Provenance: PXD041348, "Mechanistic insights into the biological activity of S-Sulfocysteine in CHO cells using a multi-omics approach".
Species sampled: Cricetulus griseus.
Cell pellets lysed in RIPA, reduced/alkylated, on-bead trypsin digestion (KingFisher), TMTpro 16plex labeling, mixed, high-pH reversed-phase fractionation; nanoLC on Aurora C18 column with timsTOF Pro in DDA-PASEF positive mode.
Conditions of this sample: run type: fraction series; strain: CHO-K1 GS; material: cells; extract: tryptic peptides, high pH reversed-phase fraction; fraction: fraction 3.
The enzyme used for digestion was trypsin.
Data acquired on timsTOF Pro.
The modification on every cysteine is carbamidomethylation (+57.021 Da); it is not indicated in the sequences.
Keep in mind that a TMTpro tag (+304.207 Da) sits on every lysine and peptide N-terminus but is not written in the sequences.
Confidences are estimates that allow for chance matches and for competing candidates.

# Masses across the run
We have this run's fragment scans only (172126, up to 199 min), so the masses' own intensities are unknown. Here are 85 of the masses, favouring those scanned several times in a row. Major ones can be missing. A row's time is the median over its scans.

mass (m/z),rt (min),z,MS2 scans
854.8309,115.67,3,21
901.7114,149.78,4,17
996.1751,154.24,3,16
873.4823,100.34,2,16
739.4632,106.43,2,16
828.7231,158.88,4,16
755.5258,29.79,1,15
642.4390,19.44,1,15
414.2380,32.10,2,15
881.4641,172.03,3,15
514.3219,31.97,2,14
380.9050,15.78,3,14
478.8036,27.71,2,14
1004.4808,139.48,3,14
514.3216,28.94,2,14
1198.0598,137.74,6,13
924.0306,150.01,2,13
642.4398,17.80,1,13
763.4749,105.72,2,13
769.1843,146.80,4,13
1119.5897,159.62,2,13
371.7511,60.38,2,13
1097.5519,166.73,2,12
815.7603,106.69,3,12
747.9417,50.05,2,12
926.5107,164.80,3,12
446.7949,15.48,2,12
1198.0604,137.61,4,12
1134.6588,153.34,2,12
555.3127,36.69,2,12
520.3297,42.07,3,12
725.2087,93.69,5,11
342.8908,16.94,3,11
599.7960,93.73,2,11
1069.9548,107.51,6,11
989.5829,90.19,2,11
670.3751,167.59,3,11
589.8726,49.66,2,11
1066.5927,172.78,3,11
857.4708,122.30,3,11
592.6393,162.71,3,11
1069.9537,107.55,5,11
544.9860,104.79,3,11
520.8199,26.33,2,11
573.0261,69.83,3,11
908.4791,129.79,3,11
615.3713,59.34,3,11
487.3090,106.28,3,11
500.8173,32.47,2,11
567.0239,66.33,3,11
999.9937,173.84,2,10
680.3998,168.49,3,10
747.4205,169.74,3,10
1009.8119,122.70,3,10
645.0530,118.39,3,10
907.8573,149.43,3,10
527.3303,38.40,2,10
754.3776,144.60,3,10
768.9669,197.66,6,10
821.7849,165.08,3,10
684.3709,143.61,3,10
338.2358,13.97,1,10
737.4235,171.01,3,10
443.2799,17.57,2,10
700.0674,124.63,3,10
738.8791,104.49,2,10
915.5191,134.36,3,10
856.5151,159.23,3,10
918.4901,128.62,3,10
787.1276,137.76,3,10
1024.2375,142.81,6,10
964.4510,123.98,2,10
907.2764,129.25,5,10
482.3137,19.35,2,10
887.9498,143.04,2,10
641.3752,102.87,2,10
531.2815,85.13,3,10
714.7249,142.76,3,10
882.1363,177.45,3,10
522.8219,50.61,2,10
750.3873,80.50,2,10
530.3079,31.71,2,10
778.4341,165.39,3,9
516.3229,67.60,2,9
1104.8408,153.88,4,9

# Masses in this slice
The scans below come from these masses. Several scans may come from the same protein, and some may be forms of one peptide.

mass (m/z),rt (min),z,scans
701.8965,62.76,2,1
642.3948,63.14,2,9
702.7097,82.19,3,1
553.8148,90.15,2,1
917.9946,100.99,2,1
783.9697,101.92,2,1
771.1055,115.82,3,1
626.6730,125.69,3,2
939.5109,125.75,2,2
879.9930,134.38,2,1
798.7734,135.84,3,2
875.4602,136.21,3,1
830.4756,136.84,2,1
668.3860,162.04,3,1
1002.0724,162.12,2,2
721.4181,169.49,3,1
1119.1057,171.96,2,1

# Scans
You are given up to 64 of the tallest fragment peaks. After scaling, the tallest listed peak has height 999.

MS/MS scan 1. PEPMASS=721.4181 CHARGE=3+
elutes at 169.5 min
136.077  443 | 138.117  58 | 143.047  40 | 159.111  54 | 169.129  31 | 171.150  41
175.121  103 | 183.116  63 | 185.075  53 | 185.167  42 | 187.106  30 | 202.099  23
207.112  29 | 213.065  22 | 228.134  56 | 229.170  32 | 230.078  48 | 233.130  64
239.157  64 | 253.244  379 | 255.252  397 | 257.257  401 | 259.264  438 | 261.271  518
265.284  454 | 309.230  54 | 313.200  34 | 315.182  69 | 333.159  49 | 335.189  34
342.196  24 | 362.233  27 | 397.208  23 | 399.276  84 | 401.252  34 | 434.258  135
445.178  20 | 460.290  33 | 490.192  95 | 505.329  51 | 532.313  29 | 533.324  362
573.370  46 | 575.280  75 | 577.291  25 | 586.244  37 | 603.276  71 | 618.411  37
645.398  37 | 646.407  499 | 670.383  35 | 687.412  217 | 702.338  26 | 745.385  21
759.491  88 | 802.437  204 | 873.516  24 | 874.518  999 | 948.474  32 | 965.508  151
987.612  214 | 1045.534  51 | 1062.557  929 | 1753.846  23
Peptide candidates:
- EVILDLIPYDNIVVSR (0.99)
From: Sulfhydryl oxidase (Qsox2, A0A8C2MNR9)
Assigned peaks: 136.077 Imm-Y, 159.111 internal-VS-CO, 175.121 y1, 187.106 internal-VS, 228.134 internal-NI, 230.078 internal-DN, 434.258 b1, 460.290 y4, 490.192 internal-PYDN, 505.329 a2, 533.324 b2, 573.370 y5, 603.276 internal-PYDNI, 618.411 a3, 646.407 b3, 670.383 y6-NH3, 687.412 y6, 759.491 b4, 802.437 y7, 874.518 b5, 948.474 y8-NH3, 965.508 y8, 987.612 b6, 1045.534 y9-NH3, 1062.557 y9

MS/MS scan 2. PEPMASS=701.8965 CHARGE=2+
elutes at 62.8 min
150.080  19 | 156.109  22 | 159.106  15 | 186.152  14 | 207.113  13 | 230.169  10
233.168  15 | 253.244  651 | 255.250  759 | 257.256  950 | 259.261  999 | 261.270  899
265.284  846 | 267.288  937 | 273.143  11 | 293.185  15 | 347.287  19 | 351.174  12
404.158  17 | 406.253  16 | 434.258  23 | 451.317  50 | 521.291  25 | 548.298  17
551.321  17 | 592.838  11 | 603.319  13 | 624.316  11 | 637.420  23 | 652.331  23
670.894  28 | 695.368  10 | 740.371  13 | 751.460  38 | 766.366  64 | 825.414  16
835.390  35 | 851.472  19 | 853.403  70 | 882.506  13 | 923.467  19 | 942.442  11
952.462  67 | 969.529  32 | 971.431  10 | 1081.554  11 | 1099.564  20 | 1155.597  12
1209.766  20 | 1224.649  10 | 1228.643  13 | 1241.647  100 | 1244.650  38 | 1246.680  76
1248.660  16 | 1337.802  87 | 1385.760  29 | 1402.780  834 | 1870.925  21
Peptide candidates:
- ESMNSVK (0.90)
From: Sulfhydryl oxidase (Qsox2, A0A8C2MNR9)
Assigned peaks: 434.258 b1, 451.317 y1, 521.291 b2, 637.420 y3, 652.331 b3, 751.460 y4, 766.366 b4, 825.414 a5, 835.390 b5-H2O, 853.403 b5, 882.506 y5, 952.462 b6, 969.529 y6, 1402.780 precursor

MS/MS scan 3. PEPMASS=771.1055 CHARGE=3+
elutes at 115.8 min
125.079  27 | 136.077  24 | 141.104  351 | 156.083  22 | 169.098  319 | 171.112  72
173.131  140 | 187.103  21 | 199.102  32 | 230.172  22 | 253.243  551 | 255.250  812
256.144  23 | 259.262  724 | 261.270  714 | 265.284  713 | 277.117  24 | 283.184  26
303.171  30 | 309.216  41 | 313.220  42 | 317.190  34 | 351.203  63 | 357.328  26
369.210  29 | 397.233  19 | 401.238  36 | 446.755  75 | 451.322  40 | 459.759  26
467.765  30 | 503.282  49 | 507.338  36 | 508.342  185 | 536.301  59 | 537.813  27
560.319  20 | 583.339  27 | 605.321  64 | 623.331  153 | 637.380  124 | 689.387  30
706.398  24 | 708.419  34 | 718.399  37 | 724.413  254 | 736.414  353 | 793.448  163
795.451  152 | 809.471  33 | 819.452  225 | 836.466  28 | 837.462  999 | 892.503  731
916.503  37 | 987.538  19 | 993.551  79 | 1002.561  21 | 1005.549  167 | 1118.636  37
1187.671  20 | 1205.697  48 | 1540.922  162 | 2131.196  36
Peptide candidates:
- GSSSLTPALSLTPASEGK (0.99)
From: Protein transport protein sec16 (Sec16a, A0A8C2N124)
Assigned peaks: 169.098 internal-PA, 369.210 internal-PALS, 446.755 y6(2+), 451.322 y1, 508.342 y2, 536.301 b3, 583.339 internal-PALSLT, 605.321 b4-H2O, 623.331 b4, 637.380 y3, 706.398 y4-H2O, 708.419 a5, 718.399 b5-H2O, 724.413 y4, 736.414 b5, 795.451 y5, 809.471 a6, 819.452 b6-H2O, 837.462 b6, 892.503 y6, 916.503 b7-H2O, 987.538 b8-H2O, 993.551 y7, 1005.549 b8, 1118.636 b9

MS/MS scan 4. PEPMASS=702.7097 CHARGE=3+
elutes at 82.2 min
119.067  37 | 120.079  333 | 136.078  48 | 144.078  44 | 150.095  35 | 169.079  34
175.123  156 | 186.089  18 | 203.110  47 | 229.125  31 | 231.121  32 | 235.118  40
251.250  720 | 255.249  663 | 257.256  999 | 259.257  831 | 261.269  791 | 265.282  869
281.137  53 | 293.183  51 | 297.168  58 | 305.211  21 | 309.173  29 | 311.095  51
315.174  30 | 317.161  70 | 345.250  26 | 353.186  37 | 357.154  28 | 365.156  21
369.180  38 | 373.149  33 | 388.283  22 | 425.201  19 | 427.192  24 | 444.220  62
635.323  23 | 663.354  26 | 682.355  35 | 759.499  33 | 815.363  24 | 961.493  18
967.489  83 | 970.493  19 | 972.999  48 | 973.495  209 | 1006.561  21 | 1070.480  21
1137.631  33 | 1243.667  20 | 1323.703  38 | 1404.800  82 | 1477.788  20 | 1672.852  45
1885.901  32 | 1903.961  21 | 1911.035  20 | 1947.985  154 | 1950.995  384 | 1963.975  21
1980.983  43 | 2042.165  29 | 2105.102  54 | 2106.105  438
Peptide candidates:
- EFTTGENFKGPDR (0.90)
From: Sulfhydryl oxidase (Qsox2, A0A8C2MNR9)
Assigned peaks: 120.079 Imm-F, 427.192 y4-NH3, 444.220 y4, 1006.561 y6-NH3, 1137.631 y7, 1323.703 y9, 1672.852 y12, 2106.105 precursor

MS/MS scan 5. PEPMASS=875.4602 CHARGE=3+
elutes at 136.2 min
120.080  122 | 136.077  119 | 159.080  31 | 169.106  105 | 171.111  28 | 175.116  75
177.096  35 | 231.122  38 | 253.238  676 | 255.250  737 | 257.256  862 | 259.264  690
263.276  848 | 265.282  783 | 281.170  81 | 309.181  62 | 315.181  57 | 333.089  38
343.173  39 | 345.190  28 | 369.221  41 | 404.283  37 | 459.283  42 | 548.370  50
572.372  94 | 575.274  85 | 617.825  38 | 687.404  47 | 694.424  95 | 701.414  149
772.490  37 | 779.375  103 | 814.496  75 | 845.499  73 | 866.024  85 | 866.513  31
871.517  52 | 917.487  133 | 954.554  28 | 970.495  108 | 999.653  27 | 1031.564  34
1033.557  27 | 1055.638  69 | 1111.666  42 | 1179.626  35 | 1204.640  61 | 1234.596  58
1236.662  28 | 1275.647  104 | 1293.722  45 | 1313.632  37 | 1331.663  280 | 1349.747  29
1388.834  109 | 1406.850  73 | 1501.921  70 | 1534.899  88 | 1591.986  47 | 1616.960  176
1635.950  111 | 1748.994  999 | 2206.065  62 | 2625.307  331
Peptide candidates:
- GPIELGTTYGPPGSTLGFPESSR (0.90)
From: Protein transport protein sec16 (Sec16a, A0A8C2N124)
Assigned peaks: 120.080 Imm-F, 136.077 Imm-Y, 175.116 y1, 459.283 b2, 572.372 b3, 575.274 y5, 701.414 b4, 779.375 y7, 814.496 b5, 871.517 b6, 954.554 b7-H2O, 1234.596 y12, 1236.662 b9, 1293.722 b10, 1313.632 y13-H2O, 1331.663 y13

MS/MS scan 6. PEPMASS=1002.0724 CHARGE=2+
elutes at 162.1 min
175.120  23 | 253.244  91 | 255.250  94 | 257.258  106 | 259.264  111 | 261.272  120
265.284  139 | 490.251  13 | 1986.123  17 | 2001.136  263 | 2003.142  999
Peptide candidates:
- QNGTVVGTDIAELLLR (0.60)
From: Protein transport protein sec16 (Sec16a, A0A8C2N124), if the peptide is right
Assigned peaks: 175.120 y1, 2003.142 precursor

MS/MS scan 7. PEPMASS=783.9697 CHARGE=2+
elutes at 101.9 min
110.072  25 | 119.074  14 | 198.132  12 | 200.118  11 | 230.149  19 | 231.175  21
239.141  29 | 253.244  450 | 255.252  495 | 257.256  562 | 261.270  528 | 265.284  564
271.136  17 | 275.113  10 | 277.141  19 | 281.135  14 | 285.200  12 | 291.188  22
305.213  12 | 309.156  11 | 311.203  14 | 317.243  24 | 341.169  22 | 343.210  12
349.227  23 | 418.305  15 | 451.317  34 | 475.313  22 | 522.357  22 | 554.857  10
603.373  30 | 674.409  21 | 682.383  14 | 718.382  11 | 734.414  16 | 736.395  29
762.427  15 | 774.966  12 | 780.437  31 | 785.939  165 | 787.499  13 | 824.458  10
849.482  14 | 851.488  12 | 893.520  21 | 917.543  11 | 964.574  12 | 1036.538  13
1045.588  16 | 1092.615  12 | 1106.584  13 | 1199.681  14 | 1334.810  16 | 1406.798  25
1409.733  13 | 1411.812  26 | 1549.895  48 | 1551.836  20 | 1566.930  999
Peptide candidates:
- GLQALEEAK (0.90)
From: Sulfhydryl oxidase (Qsox2, A0A8C2MNR9)
Assigned peaks: 305.213 whole tag, 451.317 y1, 475.313 b2, 522.357 y2, 603.373 b3, 674.409 b4, 762.427 y4-H2O, 774.966 precursor-H2O(2+), 780.437 y4, 787.499 b5, 893.520 y5, 964.574 y6, 1045.588 b7, 1092.615 y7, 1566.930 precursor

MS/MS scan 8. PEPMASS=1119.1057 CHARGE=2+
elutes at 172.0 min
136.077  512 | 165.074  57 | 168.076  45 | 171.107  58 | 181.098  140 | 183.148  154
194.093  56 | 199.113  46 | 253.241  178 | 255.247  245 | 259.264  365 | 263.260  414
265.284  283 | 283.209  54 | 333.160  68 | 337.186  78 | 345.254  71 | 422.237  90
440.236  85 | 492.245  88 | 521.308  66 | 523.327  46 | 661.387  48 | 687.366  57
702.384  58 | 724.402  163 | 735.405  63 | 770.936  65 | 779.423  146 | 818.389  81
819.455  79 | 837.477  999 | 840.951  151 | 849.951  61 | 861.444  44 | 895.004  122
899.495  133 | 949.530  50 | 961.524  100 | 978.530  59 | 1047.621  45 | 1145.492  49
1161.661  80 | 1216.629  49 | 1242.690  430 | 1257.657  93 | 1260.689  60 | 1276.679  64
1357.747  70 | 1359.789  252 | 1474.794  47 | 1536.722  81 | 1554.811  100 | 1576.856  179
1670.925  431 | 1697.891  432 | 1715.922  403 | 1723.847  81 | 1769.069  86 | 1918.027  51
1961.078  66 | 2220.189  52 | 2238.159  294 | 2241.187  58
Peptide candidates:
- FANSLPINDPLQTVYQL (0.50)
From: Protein transport protein sec16 (Sec16a, A0A8C2N124), if the peptide is right
Assigned peaks: 136.077 Imm-Y, 492.245 internal-QTVY, 523.327 b2, 702.384 internal-PLQTVY, 724.402 b4, 819.455 b5-H2O, 837.477 b5, 961.524 y8, 1047.621 b7, 1161.661 b8, 1276.679 b9, 1697.891 b13-H2O, 1715.922 b13

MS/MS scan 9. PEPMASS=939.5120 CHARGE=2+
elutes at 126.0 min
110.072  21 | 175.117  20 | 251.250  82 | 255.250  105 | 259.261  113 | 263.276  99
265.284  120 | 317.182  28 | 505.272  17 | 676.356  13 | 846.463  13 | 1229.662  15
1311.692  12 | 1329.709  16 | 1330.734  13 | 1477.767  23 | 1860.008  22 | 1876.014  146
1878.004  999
Peptide candidates:
- AGQDAVWLLDSGSVR (0.90)
From: Sulfhydryl oxidase (Qsox2, A0A8C2MNR9)
Assigned peaks: 175.117 y1, 505.272 y5, 676.356 b4, 846.463 b6, 1878.004 precursor

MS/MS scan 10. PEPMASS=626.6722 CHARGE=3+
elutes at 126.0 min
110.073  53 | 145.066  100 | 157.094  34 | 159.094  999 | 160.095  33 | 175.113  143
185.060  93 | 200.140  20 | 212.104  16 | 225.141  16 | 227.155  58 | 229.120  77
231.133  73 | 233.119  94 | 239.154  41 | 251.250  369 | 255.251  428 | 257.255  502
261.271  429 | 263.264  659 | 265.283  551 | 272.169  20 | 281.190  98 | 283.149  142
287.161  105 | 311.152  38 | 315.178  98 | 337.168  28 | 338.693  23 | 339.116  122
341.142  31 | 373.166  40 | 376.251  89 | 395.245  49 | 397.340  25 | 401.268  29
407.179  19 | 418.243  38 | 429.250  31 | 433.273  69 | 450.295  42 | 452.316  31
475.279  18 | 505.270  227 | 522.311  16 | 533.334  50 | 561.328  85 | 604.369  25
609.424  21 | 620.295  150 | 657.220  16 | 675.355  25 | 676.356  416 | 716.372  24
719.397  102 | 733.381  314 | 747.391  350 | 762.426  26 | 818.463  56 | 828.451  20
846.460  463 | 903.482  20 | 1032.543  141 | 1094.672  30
Same neutral mass as scan 9, at another charge and at about the same time. The peaks in common include scan 9's b4, b6 and y5.
Peptide candidates:
- AGQDAVWLLDSGSVR (0.99)
From: Sulfhydryl oxidase (Qsox2, A0A8C2MNR9)
Assigned peaks: 159.094 Imm-W, 376.251 b1, 418.243 y4, 433.273 b2, 505.270 y5, 533.334 a3, 561.328 b3, 620.295 y6, 676.356 b4, 719.397 a5, 733.381 y7, 747.391 b5, 818.463 a6, 828.451 b6-H2O, 846.460 b6, 1032.543 b7

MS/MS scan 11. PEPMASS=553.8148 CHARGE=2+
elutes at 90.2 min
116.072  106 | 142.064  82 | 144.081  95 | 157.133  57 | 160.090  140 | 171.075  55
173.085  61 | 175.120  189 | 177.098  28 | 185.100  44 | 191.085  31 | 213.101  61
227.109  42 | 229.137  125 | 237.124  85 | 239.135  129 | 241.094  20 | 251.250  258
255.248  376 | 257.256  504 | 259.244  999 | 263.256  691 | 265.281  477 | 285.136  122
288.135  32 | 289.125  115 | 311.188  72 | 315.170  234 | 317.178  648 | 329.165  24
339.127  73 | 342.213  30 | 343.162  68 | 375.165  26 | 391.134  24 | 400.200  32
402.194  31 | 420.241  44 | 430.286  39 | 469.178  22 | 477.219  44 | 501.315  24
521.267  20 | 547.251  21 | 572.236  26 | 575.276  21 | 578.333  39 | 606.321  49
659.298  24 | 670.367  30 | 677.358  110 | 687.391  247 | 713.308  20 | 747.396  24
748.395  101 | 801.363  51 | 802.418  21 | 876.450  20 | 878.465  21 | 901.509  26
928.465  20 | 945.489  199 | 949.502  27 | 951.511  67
Peptide candidates:
- DWAAAIR (0.90)
From: Sulfhydryl oxidase (Qsox2, A0A8C2MNR9)
Assigned peaks: 175.120 y1, 342.213 y3-NH3, 420.241 b1, 501.315 y5, 606.321 b2, 670.367 y6-NH3, 677.358 b3, 687.391 y6, 748.395 b4

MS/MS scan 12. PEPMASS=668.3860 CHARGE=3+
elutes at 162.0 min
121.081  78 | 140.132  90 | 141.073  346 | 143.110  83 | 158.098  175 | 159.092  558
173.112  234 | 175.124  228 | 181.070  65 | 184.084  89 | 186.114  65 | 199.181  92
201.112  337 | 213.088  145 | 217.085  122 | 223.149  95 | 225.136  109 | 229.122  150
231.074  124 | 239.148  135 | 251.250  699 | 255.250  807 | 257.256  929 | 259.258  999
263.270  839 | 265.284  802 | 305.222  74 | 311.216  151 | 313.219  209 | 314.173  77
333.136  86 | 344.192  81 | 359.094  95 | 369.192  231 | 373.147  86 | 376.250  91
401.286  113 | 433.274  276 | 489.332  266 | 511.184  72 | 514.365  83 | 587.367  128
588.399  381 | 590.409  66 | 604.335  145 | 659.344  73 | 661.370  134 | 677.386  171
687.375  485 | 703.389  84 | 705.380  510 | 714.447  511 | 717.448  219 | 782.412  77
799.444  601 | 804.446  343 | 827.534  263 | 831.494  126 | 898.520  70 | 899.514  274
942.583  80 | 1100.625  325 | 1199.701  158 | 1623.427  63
Peptide candidates:
- QNGTVVGTDIAELLLR (0.99)
From: Protein transport protein sec16 (Sec16a, A0A8C2N124)
Assigned peaks: 401.286 y3, 433.274 b1, 514.365 y4, 604.335 b3, 677.386 a4, 687.375 b4-H2O, 705.380 b4, 714.447 y6, 804.446 b5, 827.534 y7, 1100.625 y10, 1199.701 y11
Looks chimeric with: ALVENCLVPDLWIR, charge 3, m/z 668.04; its peaks: 489.332 b2, 587.367 y4, 588.399 b3, 717.448 b4, 799.444 y6

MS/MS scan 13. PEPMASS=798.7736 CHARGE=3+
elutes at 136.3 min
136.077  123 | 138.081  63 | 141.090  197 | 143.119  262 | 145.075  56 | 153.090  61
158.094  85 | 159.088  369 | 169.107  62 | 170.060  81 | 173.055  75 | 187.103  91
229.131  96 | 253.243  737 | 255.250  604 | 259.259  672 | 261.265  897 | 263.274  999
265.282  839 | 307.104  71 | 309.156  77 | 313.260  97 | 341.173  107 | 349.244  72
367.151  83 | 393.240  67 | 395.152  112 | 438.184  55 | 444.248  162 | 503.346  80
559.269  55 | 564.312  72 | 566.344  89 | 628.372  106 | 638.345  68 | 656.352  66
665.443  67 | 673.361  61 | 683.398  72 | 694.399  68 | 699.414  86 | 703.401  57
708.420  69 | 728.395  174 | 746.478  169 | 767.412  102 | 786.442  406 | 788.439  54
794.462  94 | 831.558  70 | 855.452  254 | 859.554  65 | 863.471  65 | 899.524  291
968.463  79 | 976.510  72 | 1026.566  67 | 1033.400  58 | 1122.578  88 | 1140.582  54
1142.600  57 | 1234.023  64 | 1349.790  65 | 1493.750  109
Peptide candidates:
- YTSAAGIGDLNQLSAAIPATR (0.90)
From: Copine-8 (LOC100767916, A0A061IGE1)
Assigned peaks: 136.077 Imm-Y, 158.094 y1-NH3, 444.248 y4, 628.372 y6, 638.345 b3-H2O, 656.352 b3, 699.414 y7, 786.442 y8, 855.452 b6, 899.524 y9, 1122.578 b9-H2O, 1140.582 b9

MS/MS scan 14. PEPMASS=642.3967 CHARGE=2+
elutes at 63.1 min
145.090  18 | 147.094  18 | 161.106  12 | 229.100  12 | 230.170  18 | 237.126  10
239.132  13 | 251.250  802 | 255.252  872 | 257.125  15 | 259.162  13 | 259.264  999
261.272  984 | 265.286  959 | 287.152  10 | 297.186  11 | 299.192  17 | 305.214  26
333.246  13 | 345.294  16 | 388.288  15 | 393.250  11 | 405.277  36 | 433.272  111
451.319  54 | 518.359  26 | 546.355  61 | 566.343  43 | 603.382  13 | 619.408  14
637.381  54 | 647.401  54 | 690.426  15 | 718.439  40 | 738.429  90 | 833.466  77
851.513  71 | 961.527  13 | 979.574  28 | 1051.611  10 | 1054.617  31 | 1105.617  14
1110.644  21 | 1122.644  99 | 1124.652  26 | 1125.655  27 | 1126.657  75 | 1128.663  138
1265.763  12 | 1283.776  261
Peptide candidates:
- GALTGEK (0.60)
From: Ubiquitin carboxyl-terminal hydrolase (Usp30, A0A9J7G3D9), if the peptide is right
Assigned peaks: 305.214 whole tag, 405.277 a2, 433.272 b2, 451.319 y1, 518.359 a3, 546.355 b3, 619.408 a4, 637.381 y3, 647.401 b4, 738.429 y4, 833.466 b6, 851.513 y5, 1283.776 precursor

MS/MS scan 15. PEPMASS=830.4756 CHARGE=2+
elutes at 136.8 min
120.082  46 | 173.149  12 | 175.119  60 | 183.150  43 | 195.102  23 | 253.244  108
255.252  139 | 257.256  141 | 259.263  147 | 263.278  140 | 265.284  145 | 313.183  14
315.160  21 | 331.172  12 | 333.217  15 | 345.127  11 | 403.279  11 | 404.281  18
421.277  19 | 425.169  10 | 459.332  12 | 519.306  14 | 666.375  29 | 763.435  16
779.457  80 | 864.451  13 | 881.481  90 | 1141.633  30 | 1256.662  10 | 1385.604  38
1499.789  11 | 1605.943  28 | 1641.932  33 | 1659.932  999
Peptide candidates:
- VDFLPPIGVENR (0.90)
From: alpha-1,2-Mannosidase (Man1a1, A0A9J7FI07)
Assigned peaks: 120.082 Imm-F, 175.119 y1, 404.281 b1, 519.306 b2, 666.375 b3, 779.457 b4, 864.451 y8-NH3, 881.481 y8, 1141.633 y10, 1256.662 y11, 1659.932 precursor

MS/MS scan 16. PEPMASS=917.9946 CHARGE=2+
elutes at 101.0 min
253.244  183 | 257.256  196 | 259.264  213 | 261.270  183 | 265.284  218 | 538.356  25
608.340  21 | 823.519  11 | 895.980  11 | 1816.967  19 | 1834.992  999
Peptide candidates:
- TMATMGDTLASK (0.90)
From: Protein transport protein sec16 (Sec16a, A0A8C2N124)
Assigned peaks: 538.356 y2, 608.340 b3, 823.519 y5, 1834.992 precursor

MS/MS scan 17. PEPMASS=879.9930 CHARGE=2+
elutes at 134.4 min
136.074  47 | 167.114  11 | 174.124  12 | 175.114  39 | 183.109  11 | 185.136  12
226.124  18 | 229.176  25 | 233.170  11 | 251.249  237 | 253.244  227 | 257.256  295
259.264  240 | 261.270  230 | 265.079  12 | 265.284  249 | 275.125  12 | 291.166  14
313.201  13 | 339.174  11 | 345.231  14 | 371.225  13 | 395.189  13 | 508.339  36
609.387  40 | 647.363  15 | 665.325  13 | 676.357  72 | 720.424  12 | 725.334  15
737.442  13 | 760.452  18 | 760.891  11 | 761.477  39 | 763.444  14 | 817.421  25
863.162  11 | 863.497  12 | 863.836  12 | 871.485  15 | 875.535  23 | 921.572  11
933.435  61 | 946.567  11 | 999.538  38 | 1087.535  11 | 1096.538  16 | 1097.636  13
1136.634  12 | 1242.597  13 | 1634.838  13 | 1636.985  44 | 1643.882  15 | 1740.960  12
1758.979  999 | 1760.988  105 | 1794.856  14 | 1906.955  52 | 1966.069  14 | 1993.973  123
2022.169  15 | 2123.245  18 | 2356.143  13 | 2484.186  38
Peptide candidates: unknown
Seems to contain ions of: VEPADRYPQCLCLSPTYELALQTGK, charge 4, m/z 880.21; its peaks: 508.339 y2, 609.387 y3, 921.572 y6, 1906.955 b13, 1993.973 b14, 2484.186 b18

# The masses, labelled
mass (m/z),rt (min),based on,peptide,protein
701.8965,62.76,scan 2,ESMNSVK,Qsox2
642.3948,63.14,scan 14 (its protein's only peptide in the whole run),GALTGEK (uncertain),"Usp30, if the peptide is right (rests on one peptide)"
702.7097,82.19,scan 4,EFTTGENFKGPDR,Qsox2
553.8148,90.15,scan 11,DWAAAIR,Qsox2
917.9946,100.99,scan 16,TMATMGDTLASK,Sec16a
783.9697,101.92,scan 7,GLQALEEAK,Qsox2
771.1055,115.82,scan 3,GSSSLTPALSLTPASEGK,Sec16a
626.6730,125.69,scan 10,AGQDAVWLLDSGSVR,Qsox2
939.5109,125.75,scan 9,AGQDAVWLLDSGSVR,Qsox2
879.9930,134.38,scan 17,unknown,-
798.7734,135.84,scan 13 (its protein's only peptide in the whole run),YTSAAGIGDLNQLSAAIPATR,Copine-8 (A0A061IGE1) (rests on one peptide)
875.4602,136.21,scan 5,GPIELGTTYGPPGSTLGFPESSR,Sec16a
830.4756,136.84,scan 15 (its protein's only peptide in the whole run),VDFLPPIGVENR,Man1a1 (rests on one peptide)
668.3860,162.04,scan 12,QNGTVVGTDIAELLLR,Sec16a
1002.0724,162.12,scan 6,QNGTVVGTDIAELLLR (uncertain),"Sec16a, if the peptide is right"
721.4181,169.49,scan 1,EVILDLIPYDNIVVSR,Qsox2
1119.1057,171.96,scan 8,FANSLPINDPLQTVYQL (uncertain),"Sec16a, if the peptide is right"

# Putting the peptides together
- Scans 1, 2, 4, 7, 9, 10 and 11: 6 peptides of Sulfhydryl oxidase (Qsox2, A0A8C2MNR9). These scans cover residues 49-63, 101-107, 142-154, 216-231, 480-486 and 629-637 of its 689 residues.
- Scans 3, 5, 12 and 16: 4 peptides of Protein transport protein sec16 (Sec16a, A0A8C2N124). These scans cover residues 1567-1582, 1742-1753, 1995-2017 and 2097-2114 of its 2372 residues. Scans 6 and 8 may belong here too.